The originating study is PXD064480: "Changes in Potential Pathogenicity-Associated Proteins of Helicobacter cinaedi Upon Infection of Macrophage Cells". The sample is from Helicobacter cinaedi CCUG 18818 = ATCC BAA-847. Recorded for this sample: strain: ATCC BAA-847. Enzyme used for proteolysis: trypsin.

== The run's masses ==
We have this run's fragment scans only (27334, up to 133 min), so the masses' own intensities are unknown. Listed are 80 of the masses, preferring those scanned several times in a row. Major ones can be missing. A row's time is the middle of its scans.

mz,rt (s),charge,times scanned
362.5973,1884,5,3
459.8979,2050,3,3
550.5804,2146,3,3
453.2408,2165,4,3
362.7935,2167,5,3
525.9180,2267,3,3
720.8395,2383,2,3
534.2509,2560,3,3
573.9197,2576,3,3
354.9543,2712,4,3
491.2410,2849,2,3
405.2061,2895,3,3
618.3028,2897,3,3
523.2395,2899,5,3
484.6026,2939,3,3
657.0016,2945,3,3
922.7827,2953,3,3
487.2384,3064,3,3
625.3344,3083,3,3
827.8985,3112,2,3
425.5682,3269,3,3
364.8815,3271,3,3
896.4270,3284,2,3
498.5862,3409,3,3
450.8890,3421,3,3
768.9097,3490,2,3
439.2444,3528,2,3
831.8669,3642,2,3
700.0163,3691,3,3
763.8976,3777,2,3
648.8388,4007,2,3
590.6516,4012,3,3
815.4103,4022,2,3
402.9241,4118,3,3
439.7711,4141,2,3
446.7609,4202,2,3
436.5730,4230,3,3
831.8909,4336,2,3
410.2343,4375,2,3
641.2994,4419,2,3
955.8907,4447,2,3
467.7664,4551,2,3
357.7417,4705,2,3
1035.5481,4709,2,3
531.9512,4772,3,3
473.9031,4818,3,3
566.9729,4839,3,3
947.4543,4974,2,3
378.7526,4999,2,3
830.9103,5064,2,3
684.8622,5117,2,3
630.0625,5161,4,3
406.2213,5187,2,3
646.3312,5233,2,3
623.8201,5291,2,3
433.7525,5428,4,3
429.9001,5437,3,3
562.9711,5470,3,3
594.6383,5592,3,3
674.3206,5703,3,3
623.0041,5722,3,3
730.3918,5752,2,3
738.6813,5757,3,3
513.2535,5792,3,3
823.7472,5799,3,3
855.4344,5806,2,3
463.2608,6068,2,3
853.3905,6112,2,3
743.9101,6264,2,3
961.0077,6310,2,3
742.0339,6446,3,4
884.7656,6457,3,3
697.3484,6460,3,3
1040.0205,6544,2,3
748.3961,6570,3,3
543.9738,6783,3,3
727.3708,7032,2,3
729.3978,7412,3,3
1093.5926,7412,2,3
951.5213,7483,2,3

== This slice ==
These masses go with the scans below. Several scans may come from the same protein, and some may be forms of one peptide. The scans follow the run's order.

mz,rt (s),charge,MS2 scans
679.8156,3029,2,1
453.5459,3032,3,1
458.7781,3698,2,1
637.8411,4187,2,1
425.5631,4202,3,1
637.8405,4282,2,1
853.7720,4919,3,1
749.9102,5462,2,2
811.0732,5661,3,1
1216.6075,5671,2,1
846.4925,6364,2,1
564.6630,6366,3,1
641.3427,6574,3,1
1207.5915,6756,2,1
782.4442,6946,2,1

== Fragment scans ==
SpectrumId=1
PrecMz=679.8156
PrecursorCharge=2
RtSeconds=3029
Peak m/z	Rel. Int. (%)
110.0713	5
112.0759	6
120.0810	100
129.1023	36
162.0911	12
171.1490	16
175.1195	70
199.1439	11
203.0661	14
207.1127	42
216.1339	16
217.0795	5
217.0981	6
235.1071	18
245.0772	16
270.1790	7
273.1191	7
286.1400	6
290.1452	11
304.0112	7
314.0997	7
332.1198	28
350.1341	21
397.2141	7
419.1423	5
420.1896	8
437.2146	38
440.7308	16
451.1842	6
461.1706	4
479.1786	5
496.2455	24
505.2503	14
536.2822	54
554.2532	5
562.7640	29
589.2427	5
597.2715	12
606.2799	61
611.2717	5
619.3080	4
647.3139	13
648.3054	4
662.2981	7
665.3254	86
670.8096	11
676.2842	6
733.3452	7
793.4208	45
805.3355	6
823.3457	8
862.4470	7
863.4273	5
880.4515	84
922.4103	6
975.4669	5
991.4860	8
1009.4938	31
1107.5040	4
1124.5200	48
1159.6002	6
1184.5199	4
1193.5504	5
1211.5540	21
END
Assignment: FSDESKEVFDR
Confidence: high, 99%
What each peak is: 120.0810 (F immonium), 665.3254 (y5), 880.4515 (y7), 175.1195 (y1), 606.2799 (y10^2+), 536.2822 (y4), 1124.5200 (y9), 793.4208 (y6), 207.1127 (a2), 437.2146 (y3), 1009.4938 (y8), 562.7640 (y9^2+), 332.1198 (b3-H2O), 496.2455 (y8-H2O^2+), 1211.5540 (y10), 350.1341 (b3), 235.1071 (b2), 440.7308 (y7^2+), 216.1339 (internal SK), 245.0772 (internal DE), 203.0661 (internal SD), 505.2503 (y8^2+), 647.3139 (y5-H2O), 597.2715 (y10-H2O^2+), 670.8096 (p-H2O^2+), 290.1452 (y2), 823.3457 (b7), 991.4860 (y8-H2O), 420.1896 (y3-NH3), 862.4470 (y7-H2O), 397.2141 (y6^2+), 273.1191 (y2-NH3), 451.1842 (a4), 805.3355 (b7-H2O), 922.4103 (b8), 217.0981 (b2-H2O), 554.2532 (y9-NH3^2+), 419.1423 (internal SDES), 1193.5504 (y10-H2O), 479.1786 (b4), 217.0795 (internal ES), 863.4273 (y7-NH3), 1184.5199 (b10), 1107.5040 (y9-NH3), 461.1706 (b4-H2O)

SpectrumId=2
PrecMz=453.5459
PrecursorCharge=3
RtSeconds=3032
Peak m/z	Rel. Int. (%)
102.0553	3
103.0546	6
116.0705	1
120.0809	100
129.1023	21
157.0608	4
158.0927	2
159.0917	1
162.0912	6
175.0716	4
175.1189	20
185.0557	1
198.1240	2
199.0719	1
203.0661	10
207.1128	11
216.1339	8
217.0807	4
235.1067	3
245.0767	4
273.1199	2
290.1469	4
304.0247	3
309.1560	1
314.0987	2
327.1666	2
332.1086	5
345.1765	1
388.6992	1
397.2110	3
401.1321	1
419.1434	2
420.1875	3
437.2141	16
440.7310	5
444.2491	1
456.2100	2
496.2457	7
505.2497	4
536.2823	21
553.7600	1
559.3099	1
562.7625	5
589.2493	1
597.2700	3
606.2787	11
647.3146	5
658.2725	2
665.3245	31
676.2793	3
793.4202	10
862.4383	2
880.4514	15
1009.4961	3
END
Same neutral mass as scan 1, at another charge and at about the same time. The peaks in common include scan 1's y6, y6^2+, y7, y7^2+, y8, y8^2+, y9^2+ and y10^2+.
Assignment: FSDESKEVFDR
Confidence: high, 99%
What each peak is: 120.0809 (F immonium), 665.3245 (y5), 536.2823 (y4), 175.1189 (y1), 437.2141 (y3), 880.4514 (y7), 207.1128 (a2), 606.2787 (y10^2+), 793.4202 (y6), 203.0661 (internal SD), 216.1339 (internal SK), 496.2457 (y8-H2O^2+), 440.7310 (y7^2+), 332.1086 (internal SDE), 562.7625 (y9^2+), 647.3146 (y5-H2O), 217.0807 (internal ES), 245.0767 (internal DE), 175.0716 (internal SD-CO), 290.1469 (y2), 505.2497 (y8^2+), 397.2110 (y6^2+), 420.1875 (y3-NH3), 235.1067 (b2), 1009.4961 (y8), 597.2700 (y10-H2O^2+), 102.0553 (E immonium), 327.1666 (internal ESK-H2O), 198.1240 (internal SK-H2O), 314.0987 (internal SDE-H2O), 273.1199 (y2-NH3), 158.0927 (y1-NH3), 419.1434 (internal SDES), 862.4383 (y7-H2O), 199.0719 (internal ES-H2O), 553.7600 (y9-H2O^2+), 345.1765 (internal ESK), 185.0557 (internal SD-H2O), 388.6992 (y6-NH3^2+)

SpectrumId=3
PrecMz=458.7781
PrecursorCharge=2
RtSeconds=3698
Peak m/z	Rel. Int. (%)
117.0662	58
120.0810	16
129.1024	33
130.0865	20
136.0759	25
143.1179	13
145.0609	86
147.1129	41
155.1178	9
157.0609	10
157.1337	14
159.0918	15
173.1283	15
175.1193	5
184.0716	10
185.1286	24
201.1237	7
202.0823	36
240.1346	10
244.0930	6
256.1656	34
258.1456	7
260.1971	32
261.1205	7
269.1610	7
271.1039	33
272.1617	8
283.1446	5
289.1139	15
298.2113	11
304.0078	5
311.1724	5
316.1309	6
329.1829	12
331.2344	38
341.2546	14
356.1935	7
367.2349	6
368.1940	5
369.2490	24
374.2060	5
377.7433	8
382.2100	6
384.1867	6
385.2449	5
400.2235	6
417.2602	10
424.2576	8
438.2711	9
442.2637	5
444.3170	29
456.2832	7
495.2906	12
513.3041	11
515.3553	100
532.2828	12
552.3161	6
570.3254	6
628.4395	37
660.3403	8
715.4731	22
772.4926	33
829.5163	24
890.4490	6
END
Assignment: SGGSIALAIK
Confidence: high, 99%
What each peak is: 515.3553 (y5), 145.0609 (b2), 117.0662 (a2), 147.1129 (y1), 331.2344 (y3), 628.4395 (y6), 202.0823 (b3), 256.1656 (internal ALA), 271.1039 (b4-H2O), 129.1024 (y1-H2O), 772.4926 (y8), 260.1971 (y2), 444.3170 (y4), 369.2490 (internal IALA), 829.5163 (y9), 185.1286 (internal IA), 715.4731 (y7), 130.0865 (y1-NH3), 173.1283 (internal SI-CO), 289.1139 (b4), 157.1337 (internal IA-CO), 329.1829 (internal GSIA), 298.2113 (internal IAL), 240.1346 (internal GSI-H2O), 184.0716 (b3-H2O), 272.1617 (internal SIA), 377.7433 (y8-H2O^2+), 261.1205 (a4), 201.1237 (internal SI), 258.1456 (internal GSI), 384.1867 (b5-H2O), 385.2449 (internal SIAL)

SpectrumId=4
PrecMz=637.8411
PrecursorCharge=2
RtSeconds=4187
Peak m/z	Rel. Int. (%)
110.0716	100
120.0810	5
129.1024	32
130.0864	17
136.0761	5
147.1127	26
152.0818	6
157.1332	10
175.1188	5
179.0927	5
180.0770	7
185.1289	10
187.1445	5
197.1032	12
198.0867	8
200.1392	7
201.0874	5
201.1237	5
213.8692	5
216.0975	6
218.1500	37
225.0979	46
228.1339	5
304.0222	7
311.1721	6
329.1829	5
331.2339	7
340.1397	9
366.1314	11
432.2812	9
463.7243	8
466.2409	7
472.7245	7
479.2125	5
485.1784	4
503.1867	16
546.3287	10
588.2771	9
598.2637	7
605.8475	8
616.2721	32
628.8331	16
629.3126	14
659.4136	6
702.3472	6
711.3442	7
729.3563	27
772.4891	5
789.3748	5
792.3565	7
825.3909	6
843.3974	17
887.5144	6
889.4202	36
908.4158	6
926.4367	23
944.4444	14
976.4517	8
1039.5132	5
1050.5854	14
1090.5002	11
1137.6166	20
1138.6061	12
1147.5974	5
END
Assignment: HSYDIINTIAK
Confidence: high, 99%
What each peak is: 110.0716 (H immonium), 225.0979 (b2), 218.1500 (y2), 616.2721 (b5), 129.1024 (y1-H2O), 729.3563 (b6), 147.1127 (y1), 926.4367 (b8-H2O), 1137.6166 (y10), 843.3974 (b7), 130.0864 (y1-NH3), 628.8331 (p-H2O^2+), 503.1867 (b4), 944.4444 (b8), 1050.5854 (y9), 197.1032 (a2), 366.1314 (internal SYD), 546.3287 (y5), 432.2812 (y4), 588.2771 (a5), 463.7243 (b8-H2O^2+), 198.0867 (internal NT-H2O), 331.2339 (y3), 711.3442 (b6-H2O), 200.1392 (y2-H2O), 472.7245 (b8^2+), 598.2637 (b5-H2O), 659.4136 (y6), 887.5144 (y8), 311.1721 (internal INT-H2O), 216.0975 (internal NT), 825.3909 (b7-H2O), 772.4891 (y7), 201.1237 (y2-NH3), 1039.5132 (b9-H2O), 479.2125 (internal SYDI), 136.0761 (Y immonium), 228.1339 (internal IN), 329.1829 (internal INT), 485.1784 (b4-H2O)
Looks chimeric with: LANSPYYGFSR [z=2] - 175.1188 (y1), 185.1289 (b2), 466.2409 (y4), 889.4202 (y7), 976.4517 (y8), 1090.5002 (y9)

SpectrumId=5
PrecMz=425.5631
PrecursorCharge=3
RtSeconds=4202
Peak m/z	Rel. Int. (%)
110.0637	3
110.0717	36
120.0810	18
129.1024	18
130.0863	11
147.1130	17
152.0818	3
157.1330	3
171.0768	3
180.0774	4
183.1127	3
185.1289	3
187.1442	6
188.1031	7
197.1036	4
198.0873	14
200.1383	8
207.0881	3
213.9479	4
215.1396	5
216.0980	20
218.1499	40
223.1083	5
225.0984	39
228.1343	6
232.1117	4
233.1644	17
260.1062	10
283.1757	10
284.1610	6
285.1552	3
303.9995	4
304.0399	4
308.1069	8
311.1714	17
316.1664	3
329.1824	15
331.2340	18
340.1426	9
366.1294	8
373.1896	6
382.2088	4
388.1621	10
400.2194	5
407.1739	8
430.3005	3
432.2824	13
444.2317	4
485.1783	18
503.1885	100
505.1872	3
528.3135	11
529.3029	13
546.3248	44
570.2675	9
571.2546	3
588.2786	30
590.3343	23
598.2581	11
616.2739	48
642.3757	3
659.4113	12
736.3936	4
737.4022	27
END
Same neutral mass as scan 4, at another charge and at about the same time. The peaks in common include scan 4's b4, b5, y1, y2, y3, y4, y5 and y6.
Assignment: HSYDIINTIAK
Confidence: high, 99%
What each peak is: 503.1885 (b4), 616.2739 (b5), 546.3248 (y5), 218.1499 (y2), 225.0984 (b2), 110.0717 (H immonium), 588.2786 (a5), 216.0980 (internal NT), 331.2340 (y3), 129.1024 (y1-H2O), 485.1783 (b4-H2O), 147.1130 (y1), 311.1714 (internal INT-H2O), 329.1824 (internal INT), 198.0873 (internal NT-H2O), 432.2824 (y4), 529.3029 (y5-NH3), 659.4113 (y6), 598.2581 (b5-H2O), 130.0863 (y1-NH3), 528.3135 (y5-H2O), 388.1621 (b3), 366.1294 (internal SYD), 200.1383 (y2-H2O), 188.1031 (internal NT-CO), 187.1442 (internal TI-CO), 228.1343 (internal IN), 400.2194 (internal NTIA), 215.1396 (internal TI), 197.1036 (a2), 185.1289 (internal IA), 207.0881 (b2-H2O), 157.1330 (internal IA-CO)

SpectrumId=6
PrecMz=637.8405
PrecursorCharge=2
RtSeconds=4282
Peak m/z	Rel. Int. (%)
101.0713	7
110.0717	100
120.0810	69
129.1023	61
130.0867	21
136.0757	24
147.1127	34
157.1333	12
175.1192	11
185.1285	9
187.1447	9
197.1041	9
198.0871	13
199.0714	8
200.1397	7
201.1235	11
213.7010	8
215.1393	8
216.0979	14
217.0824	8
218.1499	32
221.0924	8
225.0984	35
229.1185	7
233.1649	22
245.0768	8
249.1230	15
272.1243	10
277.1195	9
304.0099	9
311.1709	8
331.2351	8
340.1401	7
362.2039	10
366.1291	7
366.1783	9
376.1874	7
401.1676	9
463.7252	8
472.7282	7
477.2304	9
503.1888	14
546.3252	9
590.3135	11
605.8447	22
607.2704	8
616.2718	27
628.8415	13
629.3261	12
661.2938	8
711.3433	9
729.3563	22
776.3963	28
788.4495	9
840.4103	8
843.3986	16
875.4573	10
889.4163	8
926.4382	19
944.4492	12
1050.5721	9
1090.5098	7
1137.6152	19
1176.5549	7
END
The same neutral mass as scan 5, in a different charge state. Recurring here: that scan's b2, b4, b5, y1, y2, y3 and y5.
Assignment: HSYDIINTIAK
Confidence: high, 99%
What each peak is: 110.0717 (H immonium), 129.1023 (y1-H2O), 225.0984 (b2), 147.1127 (y1), 218.1499 (y2), 616.2718 (b5), 136.0757 (Y immonium), 729.3563 (b6), 130.0867 (y1-NH3), 926.4382 (b8-H2O), 1137.6152 (y10), 843.3986 (b7), 216.0979 (internal NT), 503.1888 (b4), 198.0871 (internal NT-H2O), 628.8415 (p-H2O^2+), 157.1333 (internal IA-CO), 944.4492 (b8), 629.3261 (p-NH3^2+), 201.1235 (y2-NH3), 197.1041 (a2), 185.1285 (internal IA), 546.3252 (y5), 187.1447 (internal TI-CO), 711.3433 (b6-H2O), 215.1393 (internal TI), 463.7252 (b8-H2O^2+), 331.2351 (y3), 200.1397 (y2-H2O), 366.1291 (internal SYD), 229.1185 (internal DI), 472.7282 (b8^2+)
Looks chimeric with: VGDEVWLDSQK [z=2] - 272.1243 (b3), 362.2039 (y3), 401.1676 (b4), 477.2304 (y4), 590.3135 (y5), 776.3963 (y6), 875.4573 (y7), 1176.5549 (y10)

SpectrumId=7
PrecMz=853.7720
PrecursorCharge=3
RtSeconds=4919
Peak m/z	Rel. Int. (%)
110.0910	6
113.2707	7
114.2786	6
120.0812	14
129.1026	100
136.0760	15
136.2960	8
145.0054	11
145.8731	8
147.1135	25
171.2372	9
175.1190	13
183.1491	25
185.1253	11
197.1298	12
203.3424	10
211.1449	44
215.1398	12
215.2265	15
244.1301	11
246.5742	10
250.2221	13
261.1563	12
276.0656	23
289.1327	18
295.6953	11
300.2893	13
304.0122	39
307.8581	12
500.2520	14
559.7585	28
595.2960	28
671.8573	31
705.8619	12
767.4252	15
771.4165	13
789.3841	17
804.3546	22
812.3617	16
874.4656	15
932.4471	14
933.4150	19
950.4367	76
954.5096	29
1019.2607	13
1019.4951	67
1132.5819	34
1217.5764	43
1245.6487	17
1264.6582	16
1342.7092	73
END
Assignment: KC(cam)GIETDEKGVPLISQDLESNVK
Confidence: fairly high, 90%
What each peak is: 129.1026 (y1-H2O), 1342.7092 (y12), 1019.4951 (y9), 1217.5764 (b11), 1132.5819 (y10), 671.8573 (y12^2+), 559.7585 (b10^2+), 147.1135 (y1), 804.3546 (b7), 933.4150 (b8), 289.1327 (b2), 1245.6487 (y11), 705.8619 (b13-NH3^2+)

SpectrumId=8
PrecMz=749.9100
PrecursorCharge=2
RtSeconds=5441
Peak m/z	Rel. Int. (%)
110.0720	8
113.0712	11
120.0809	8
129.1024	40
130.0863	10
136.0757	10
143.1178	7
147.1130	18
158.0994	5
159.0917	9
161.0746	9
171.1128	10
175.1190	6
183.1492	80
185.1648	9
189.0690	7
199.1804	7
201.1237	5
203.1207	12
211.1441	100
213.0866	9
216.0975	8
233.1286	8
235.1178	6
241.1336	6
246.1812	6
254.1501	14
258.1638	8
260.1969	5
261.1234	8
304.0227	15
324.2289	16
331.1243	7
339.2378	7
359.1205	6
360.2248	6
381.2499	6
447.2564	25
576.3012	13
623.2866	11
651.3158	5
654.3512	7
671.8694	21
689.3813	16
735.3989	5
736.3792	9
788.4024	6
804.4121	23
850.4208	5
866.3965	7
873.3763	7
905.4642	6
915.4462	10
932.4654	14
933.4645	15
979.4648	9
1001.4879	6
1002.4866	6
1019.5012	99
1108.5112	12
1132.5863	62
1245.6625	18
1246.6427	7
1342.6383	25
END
Compared with scan 7, the neutral mass is about 1060.49 Da lighter. Shared peaks include scan 7's y1, y9, y10, y11 and y12^2+.
Assignment: GVPLISQDLESNVK
Confidence: high, 99%
What each peak is: 211.1441 (internal PL), 1019.5012 (y9), 183.1492 (internal PL-CO), 1132.5863 (y10), 129.1024 (a2), 447.2564 (y4), 804.4121 (y7), 671.8694 (y12^2+), 147.1130 (y1), 1245.6625 (y11), 689.3813 (y6), 324.2289 (internal PLI), 933.4645 (y8 isotope), 932.4654 (y8), 254.1501 (b3), 576.3012 (y5), 130.0863 (y1-NH3), 915.4462 (y8-NH3), 216.0975 (internal SQ), 331.1243 (internal SQD), 360.2248 (y3), 1002.4866 (y9-H2O isotope), 246.1812 (y2), 1001.4879 (y9-H2O), 201.1237 (internal IS)

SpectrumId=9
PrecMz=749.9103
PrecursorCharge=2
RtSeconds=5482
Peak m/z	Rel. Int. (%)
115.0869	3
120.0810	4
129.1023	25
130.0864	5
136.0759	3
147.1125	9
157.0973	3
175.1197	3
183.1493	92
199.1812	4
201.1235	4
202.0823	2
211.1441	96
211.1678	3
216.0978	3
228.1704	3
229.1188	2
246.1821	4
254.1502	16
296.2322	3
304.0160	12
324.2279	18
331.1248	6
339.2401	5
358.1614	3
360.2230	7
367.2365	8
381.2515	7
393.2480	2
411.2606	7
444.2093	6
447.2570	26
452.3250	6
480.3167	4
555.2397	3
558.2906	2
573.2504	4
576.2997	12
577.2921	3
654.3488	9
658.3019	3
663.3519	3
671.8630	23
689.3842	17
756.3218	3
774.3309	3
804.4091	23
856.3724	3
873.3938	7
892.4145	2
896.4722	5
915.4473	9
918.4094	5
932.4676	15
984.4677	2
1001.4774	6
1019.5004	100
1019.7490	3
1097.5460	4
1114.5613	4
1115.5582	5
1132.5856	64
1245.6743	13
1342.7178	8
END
The same precursor as scan 8. The peaks in common include scan 8's y5, y6, y7, y8, y9, y10, y11 and y12^2+.
Assignment: GVPLISQDLESNVK
Confidence: high, 99%
What each peak is: 1019.5004 (y9), 211.1441 (internal PL), 183.1493 (internal PL-CO), 1132.5856 (y10), 447.2570 (y4), 129.1023 (a2), 671.8630 (y12^2+), 804.4091 (y7), 324.2279 (internal PLI), 689.3842 (y6), 254.1502 (b3), 932.4676 (y8), 1245.6743 (y11), 576.2997 (y5), 147.1125 (y1), 654.3488 (internal PLISQD), 915.4473 (y8-NH3), 1342.7178 (y12), 367.2365 (b4), 360.2230 (y3), 411.2606 (internal PLIS), 331.1248 (internal SQD), 452.3250 (a5), 444.2093 (internal ISQD), 130.0864 (y1-NH3), 339.2401 (a4), 1115.5582 (y10-NH3), 246.1821 (y2), 480.3167 (b5), 201.1235 (internal IS), 216.0978 (internal SQ), 663.3519 (y12-NH3^2+), 228.1704 (y2-H2O), 358.1614 (internal DLE), 157.0973 (b2), 558.2906 (y5-H2O), 229.1188 (internal DL), 202.0823 (internal SN)

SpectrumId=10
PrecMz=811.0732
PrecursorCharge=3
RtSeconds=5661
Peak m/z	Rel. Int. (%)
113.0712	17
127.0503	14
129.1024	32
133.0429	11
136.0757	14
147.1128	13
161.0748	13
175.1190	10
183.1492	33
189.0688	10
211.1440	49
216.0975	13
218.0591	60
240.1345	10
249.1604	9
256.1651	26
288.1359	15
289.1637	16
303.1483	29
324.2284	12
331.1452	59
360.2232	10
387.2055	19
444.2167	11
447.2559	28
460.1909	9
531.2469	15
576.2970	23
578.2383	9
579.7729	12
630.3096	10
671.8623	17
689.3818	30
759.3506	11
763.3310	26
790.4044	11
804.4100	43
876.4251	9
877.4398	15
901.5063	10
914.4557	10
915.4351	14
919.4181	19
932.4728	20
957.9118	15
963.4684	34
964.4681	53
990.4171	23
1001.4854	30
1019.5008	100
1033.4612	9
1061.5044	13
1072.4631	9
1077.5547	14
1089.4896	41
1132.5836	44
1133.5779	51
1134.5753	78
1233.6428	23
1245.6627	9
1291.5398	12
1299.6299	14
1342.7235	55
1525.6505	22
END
Relative to scan 7, this peptide measures about 128.10 Da lighter. Recurring here: scan 7's y1, y9, y10, y11, y12 and y12^2+. Moved by the same mass: that scan's b11 to 1089.4896 (b10 here).
Assignment: C(cam)GIETDEKGVPLISQDLESNVK
Confidence: high, 99%
What each peak is: 1019.5008 (y9), 218.0591 (b2), 331.1452 (b3), 1342.7235 (y12), 211.1440 (internal PL), 1132.5836 (y10), 804.4100 (y7), 1089.4896 (b10), 183.1492 (internal PL-CO), 129.1024 (y1-H2O), 689.3818 (y6), 1001.4854 (y9-H2O), 303.1483 (a3), 447.2559 (y4), 576.2970 (y5), 990.4171 (b9), 932.4728 (y8), 671.8623 (y12^2+), 1299.6299 (b12), 915.4351 (y8-NH3), 147.1128 (y1), 216.0975 (internal SQ), 324.2284 (internal PLI), 133.0429 (a1), 360.2232 (y3), 914.4557 (y8-H2O), 460.1909 (b4), 1245.6627 (y11), 1072.4631 (b10-NH3)
Looks chimeric with: VGVMVGISSGANVAMAR [z=2] - 175.1190 (y1), 256.1651 (b3), 387.2055 (b4), 963.4684 (y10), 1133.5779 (y12)

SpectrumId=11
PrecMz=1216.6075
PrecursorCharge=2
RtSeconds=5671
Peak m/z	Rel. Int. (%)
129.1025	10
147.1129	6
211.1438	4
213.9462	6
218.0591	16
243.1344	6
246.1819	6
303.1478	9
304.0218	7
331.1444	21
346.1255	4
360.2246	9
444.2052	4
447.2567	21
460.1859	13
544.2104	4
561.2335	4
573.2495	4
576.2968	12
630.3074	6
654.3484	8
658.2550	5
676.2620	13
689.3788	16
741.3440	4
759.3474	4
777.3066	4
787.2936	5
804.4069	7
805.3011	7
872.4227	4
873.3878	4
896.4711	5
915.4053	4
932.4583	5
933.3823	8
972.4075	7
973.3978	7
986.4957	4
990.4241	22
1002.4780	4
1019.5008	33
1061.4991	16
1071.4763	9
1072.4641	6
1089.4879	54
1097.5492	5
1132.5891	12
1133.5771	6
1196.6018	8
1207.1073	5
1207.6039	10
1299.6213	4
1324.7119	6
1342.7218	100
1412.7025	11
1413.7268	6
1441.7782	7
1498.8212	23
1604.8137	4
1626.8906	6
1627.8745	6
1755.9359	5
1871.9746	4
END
Assignment: C(cam)GIETDEKGVPLISQDLESNVK isolated at M+1
Confidence: high, 99%
What each peak is: 1342.7218 (y12), 1089.4879 (b10), 1019.5008 (y9), 1498.8212 (y14), 990.4241 (b9), 331.1444 (b3), 447.2567 (y4), 1061.4991 (a10), 689.3788 (y6), 218.0591 (b2), 676.2620 (b6), 460.1859 (b4), 576.2968 (y5), 1132.5891 (y10), 1412.7025 (b13), 129.1025 (y1-H2O), 1207.6039 (p-NH3^2+), 1071.4763 (b10-H2O), 303.1478 (a3), 360.2246 (y3), 933.3823 (b8), 654.3484 (internal PLISQD), 972.4075 (b9-H2O), 804.4069 (y7), 973.3978 (b9-NH3), 1441.7782 (y13), 805.3011 (b7), 243.1344 (internal IE), 1324.7119 (y12-H2O), 1072.4641 (b10-NH3), 147.1129 (y1), 1626.8906 (y15), 246.1819 (y2), 658.2550 (b6-H2O), 932.4583 (y8), 787.2936 (b7-H2O), 1207.1073 (p-H2O^2+), 1755.9359 (y16), 211.1438 (internal PL), 915.4053 (b8-H2O), 777.3066 (a7), 444.2052 (internal ISQD), 986.4957 (y18^2+), 346.1255 (internal ETD), 1299.6213 (b12), 561.2335 (b5), 1002.4780 (y9-NH3)

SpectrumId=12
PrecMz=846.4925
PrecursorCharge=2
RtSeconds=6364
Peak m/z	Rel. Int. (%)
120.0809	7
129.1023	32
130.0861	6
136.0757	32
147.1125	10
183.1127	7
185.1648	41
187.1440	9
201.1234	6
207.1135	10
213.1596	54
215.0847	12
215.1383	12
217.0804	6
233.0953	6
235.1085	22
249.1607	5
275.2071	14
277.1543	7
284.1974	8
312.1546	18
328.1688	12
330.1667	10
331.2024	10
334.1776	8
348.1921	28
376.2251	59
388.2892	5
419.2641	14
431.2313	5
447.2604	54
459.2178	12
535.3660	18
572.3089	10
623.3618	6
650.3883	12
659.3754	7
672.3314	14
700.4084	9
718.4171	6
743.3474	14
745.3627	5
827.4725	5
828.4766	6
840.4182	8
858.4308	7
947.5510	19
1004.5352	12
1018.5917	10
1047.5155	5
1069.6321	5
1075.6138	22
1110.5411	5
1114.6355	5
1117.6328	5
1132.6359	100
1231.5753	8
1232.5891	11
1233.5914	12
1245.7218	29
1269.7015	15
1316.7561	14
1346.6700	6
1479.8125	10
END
Assignment: VIYAIGGATPVDFLKK
Confidence: high, 99%
What each peak is: 1132.6359 (y11), 376.2251 (b3), 213.1596 (b2), 447.2604 (b4), 185.1648 (a2), 129.1023 (y1-H2O), 136.0757 (Y immonium), 1245.7218 (y12), 348.1921 (internal IYA), 1075.6138 (y10), 235.1085 (internal YA), 947.5510 (y8), 535.3660 (y4), 312.1546 (internal PVD), 419.2641 (a4), 275.2071 (y2), 1316.7561 (y13), 650.3883 (y5), 1018.5917 (y9), 207.1135 (internal YA-CO), 1479.8125 (y14), 572.3089 (internal PVDFL), 147.1125 (y1), 277.1543 (internal IY), 120.0809 (F immonium), 623.3618 (y12^2+), 130.0861 (y1-NH3), 1114.6355 (y11-H2O), 388.2892 (y3), 249.1607 (internal IY-CO)

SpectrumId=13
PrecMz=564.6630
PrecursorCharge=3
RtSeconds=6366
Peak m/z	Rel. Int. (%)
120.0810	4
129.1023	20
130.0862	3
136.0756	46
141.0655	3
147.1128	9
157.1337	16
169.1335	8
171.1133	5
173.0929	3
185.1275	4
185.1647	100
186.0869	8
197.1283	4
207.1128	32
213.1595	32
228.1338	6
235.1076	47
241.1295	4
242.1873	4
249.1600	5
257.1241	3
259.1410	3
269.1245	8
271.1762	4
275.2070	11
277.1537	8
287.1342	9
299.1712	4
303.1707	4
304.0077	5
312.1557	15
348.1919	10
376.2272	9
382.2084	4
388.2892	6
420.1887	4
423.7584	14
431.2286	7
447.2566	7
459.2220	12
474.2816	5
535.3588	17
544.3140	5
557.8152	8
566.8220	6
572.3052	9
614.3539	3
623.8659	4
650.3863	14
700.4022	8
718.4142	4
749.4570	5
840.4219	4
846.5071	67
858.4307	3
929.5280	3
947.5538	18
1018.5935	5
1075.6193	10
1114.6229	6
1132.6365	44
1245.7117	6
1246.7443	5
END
Same neutral mass as scan 12, at another charge and at about the same time. Recurring here: that scan's y3, y4, y5, y8, y9, y10, y11 and y12.
Assignment: VIYAIGGATPVDFLKK
Confidence: high, 99%
What each peak is: 185.1647 (a2), 846.5071 (y7), 235.1076 (internal YA), 136.0756 (Y immonium), 1132.6365 (y11), 207.1128 (internal YA-CO), 213.1595 (b2), 129.1023 (y1-H2O), 947.5538 (y8), 535.3588 (y4), 157.1337 (internal AI-CO), 312.1557 (internal PVD), 650.3863 (y5), 423.7584 (y7^2+), 459.2220 (internal PVDF), 275.2070 (y2), 1075.6193 (y10), 348.1919 (internal IYA), 572.3052 (internal PVDFL), 287.1342 (internal GGAT), 147.1128 (y1), 376.2272 (b3), 277.1537 (internal IY), 557.8152 (y11-H2O^2+), 186.0869 (internal GGA), 169.1335 (internal PV-CO), 700.4022 (internal PVDFLK), 447.2566 (b4), 1114.6229 (y11-H2O), 1245.7117 (y12), 388.2892 (y3), 228.1338 (internal IGG), 566.8220 (y11^2+), 249.1600 (internal IY-CO), 749.4570 (y6), 1018.5935 (y9), 171.1133 (internal IG), 474.2816 (y8^2+), 197.1283 (internal PV), 299.1712 (internal AIGG), 185.1275 (internal AI), 120.0810 (F immonium), 242.1873 (internal LK), 130.0862 (y1-NH3), 614.3539 (y12-H2O^2+), 173.0929 (internal AT)

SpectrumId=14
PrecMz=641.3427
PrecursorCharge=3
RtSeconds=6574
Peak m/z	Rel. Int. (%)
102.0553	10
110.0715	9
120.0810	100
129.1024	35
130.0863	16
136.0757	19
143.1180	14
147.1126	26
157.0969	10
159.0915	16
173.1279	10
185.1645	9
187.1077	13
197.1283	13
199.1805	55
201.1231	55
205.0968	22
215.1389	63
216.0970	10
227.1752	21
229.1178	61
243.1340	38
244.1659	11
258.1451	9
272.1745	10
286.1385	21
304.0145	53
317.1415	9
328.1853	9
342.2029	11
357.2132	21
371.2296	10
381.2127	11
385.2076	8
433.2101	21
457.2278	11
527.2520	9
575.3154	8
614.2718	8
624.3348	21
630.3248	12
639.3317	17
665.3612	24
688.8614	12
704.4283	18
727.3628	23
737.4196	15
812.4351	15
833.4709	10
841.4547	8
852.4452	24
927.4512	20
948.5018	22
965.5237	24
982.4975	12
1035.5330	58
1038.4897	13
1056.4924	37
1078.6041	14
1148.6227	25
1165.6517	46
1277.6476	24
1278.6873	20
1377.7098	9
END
Assignment: FGIDIVELSDESSKVGVK
Confidence: high, 99%
What each peak is: 120.0810 (F immonium), 1035.5330 (y10), 129.1024 (y1-H2O), 147.1126 (y1), 1148.6227 (y11), 1277.6476 (y12), 205.0968 (b2), 948.5018 (y9), 286.1385 (internal GID), 433.2101 (b4), 704.4283 (y7), 639.3317 (y12^2+), 130.0863 (y1-NH3), 630.3248 (y12-H2O^2+), 688.8614 (y13^2+), 342.2029 (internal IDI), 457.2278 (internal DIVE), 833.4709 (y8), 102.0553 (E immonium), 328.1853 (internal DIV)

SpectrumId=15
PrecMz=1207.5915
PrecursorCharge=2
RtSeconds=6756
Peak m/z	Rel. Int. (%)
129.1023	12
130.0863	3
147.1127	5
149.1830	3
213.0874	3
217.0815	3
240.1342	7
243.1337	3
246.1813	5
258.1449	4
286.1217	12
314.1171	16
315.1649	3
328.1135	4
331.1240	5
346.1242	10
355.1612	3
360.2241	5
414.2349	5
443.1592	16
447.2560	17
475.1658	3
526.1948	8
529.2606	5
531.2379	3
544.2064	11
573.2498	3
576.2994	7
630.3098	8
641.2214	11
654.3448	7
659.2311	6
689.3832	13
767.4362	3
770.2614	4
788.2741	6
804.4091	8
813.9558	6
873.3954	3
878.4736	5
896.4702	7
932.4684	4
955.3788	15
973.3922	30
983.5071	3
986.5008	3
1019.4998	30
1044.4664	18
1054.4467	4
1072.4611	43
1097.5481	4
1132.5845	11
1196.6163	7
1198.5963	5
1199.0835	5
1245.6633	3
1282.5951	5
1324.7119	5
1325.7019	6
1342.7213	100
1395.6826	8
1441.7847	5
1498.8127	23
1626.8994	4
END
Against scan 10, the neutral mass is about 17.03 Da lighter. Recurring here: that scan's y5, y6, y7, y8, y9, y10, y11 and y12. Shifted by that mass: that scan's b3 to 314.1171, b4 to 443.1592, b9 to 973.3922, b10 to 1072.4611, b12 to 1282.5951.
Assignment: C(pyrocam)GIETDEKGVPLISQDLESNVK
Confidence: medium, 70%
Alternative assignments: other (very low, 30%)
What each peak is: 1342.7213 (y12), 1072.4611 (b10), 1019.4998 (y9), 973.3922 (b9), 1498.8127 (y14), 1044.4664 (a10), 447.2560 (y4), 314.1171 (b3), 443.1592 (b4), 955.3788 (b9-H2O), 689.3832 (y6), 129.1023 (y1-H2O), 286.1217 (a3), 1132.5845 (y10), 544.2064 (b5), 641.2214 (b6-H2O), 346.1242 (internal ETD), 526.1948 (b5-H2O), 1395.6826 (b13), 804.4091 (y7), 576.2994 (y5), 240.1342 (internal EK-H2O), 654.3448 (internal PLISQD), 1325.7019 (y12-NH3), 813.9558 (y15^2+), 659.2311 (b6), 788.2741 (b7), 878.4736 (y16^2+), 414.2349 (internal EKGV), 147.1127 (y1), 246.1813 (y2), 331.1240 (internal SQD), 1441.7847 (y13), 1199.0835 (p-NH3^2+), 1324.7119 (y12-H2O), 1198.5963 (p-H2O^2+), 360.2241 (y3), 1282.5951 (b12), 1054.4467 (b10-H2O), 1626.8994 (y15), 328.1135 (internal ETD-H2O), 770.2614 (b7-H2O), 932.4684 (y8), 258.1449 (internal EK), 130.0863 (y1-NH3), 243.1337 (internal IE), 1245.6633 (y11), 315.1649 (internal EKG), 217.0815 (internal TD), 475.1658 (internal ETDE)

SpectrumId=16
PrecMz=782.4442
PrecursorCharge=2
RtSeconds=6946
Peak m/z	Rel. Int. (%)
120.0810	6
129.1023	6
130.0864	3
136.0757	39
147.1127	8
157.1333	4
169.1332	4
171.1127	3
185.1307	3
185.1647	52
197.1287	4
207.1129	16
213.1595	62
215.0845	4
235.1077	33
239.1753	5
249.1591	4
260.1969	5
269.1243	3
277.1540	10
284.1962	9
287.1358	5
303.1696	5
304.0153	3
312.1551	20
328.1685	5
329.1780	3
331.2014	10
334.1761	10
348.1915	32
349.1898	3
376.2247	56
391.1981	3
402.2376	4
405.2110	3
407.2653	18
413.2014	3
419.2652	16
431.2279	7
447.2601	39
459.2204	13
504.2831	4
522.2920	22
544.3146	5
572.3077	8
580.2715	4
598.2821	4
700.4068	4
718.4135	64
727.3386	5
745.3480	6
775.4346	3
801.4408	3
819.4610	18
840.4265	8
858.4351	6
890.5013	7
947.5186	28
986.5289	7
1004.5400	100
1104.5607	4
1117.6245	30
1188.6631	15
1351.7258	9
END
Relative to scan 13, this peptide measures about 128.09 Da lighter. Shared peaks include that scan's b2, b3, b4 and y1. Shifted by that mass: scan 13's y3 to 260.1969 (y2 here), y4 to 407.2653 (y3 here), y5 to 522.2920 (y4 here), y7 to 718.4135 (y6 here), y8 to 819.4610 (y7 here).
Assignment: VIYAIGGATPVDFLK
Confidence: high, 99%
What each peak is: 1004.5400 (y10), 718.4135 (y6), 213.1595 (b2), 376.2247 (b3), 185.1647 (a2), 447.2601 (b4), 136.0757 (Y immonium), 235.1077 (internal YA), 348.1915 (internal IYA), 1117.6245 (y11), 947.5186 (y9), 522.2920 (y4), 312.1551 (internal PVD), 819.4610 (y7), 407.2653 (y3), 419.2652 (a4), 207.1129 (internal YA-CO), 1188.6631 (y12), 459.2204 (internal PVDF), 277.1540 (internal IY), 1351.7258 (y13), 147.1127 (y1), 572.3077 (internal PVDFL), 986.5289 (y10-H2O), 890.5013 (y8), 120.0810 (F immonium), 129.1023 (y1-H2O), 260.1969 (y2), 287.1358 (internal GGAT), 169.1332 (internal PV-CO), 249.1591 (internal IY-CO), 197.1287 (internal PV), 504.2831 (y4-H2O), 700.4068 (y6-H2O), 413.2014 (internal TPVD), 130.0864 (y1-NH3), 171.1127 (internal IG), 405.2110 (internal YAIG)

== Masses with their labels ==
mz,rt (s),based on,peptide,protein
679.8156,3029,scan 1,FSDESKEVFDR,Pyridine nucleotide-disulfide oxidoreductase (A0AAI8ML46)
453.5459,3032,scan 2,FSDESKEVFDR,Pyridine nucleotide-disulfide oxidoreductase (A0AAI8ML46)
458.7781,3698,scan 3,SGGSIALAIK,Pyridine nucleotide-disulfide oxidoreductase (A0AAI8ML46)
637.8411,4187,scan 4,HSYDIINTIAK,Pyridine nucleotide-disulfide oxidoreductase (A0AAI8ML46)
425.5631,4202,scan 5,HSYDIINTIAK,Pyridine nucleotide-disulfide oxidoreductase (A0AAI8ML46)
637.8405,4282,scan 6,HSYDIINTIAK,Pyridine nucleotide-disulfide oxidoreductase (A0AAI8ML46)
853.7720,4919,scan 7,KC(cam)GIETDEKGVPLISQDLESNVK,Pyridine nucleotide-disulfide oxidoreductase (A0AAI8ML46)
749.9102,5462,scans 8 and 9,GVPLISQDLESNVK,Pyridine nucleotide-disulfide oxidoreductase (A0AAI8ML46)
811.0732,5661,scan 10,C(cam)GIETDEKGVPLISQDLESNVK,Pyridine nucleotide-disulfide oxidoreductase (A0AAI8ML46)
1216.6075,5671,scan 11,C(cam)GIETDEKGVPLISQDLESNVK isolated at M+1,Pyridine nucleotide-disulfide oxidoreductase (A0AAI8ML46)
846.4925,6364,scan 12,VIYAIGGATPVDFLKK,Pyridine nucleotide-disulfide oxidoreductase (A0AAI8ML46)
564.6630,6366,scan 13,VIYAIGGATPVDFLKK,Pyridine nucleotide-disulfide oxidoreductase (A0AAI8ML46)
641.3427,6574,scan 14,FGIDIVELSDESSKVGVK,Pyridine nucleotide-disulfide oxidoreductase (A0AAI8ML46)
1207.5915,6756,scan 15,C(pyrocam)GIETDEKGVPLISQDLESNVK (uncertain),"Pyridine nucleotide-disulfide oxidoreductase (A0AAI8ML46), if the peptide is right"
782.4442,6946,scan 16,VIYAIGGATPVDFLK,Pyridine nucleotide-disulfide oxidoreductase (A0AAI8ML46)

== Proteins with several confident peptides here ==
- Scans 1, 2, 3, 4, 5, 6, 7, 8, 9, 10, 11, 12, 13, 14 and 16: 9 peptides of Pyridine nucleotide-disulfide oxidoreductase (trxB_2, A0AAI8ML46). These scans cover residues 221-287 and 299-319 of its 325 residues. Scan 15 may belong here too.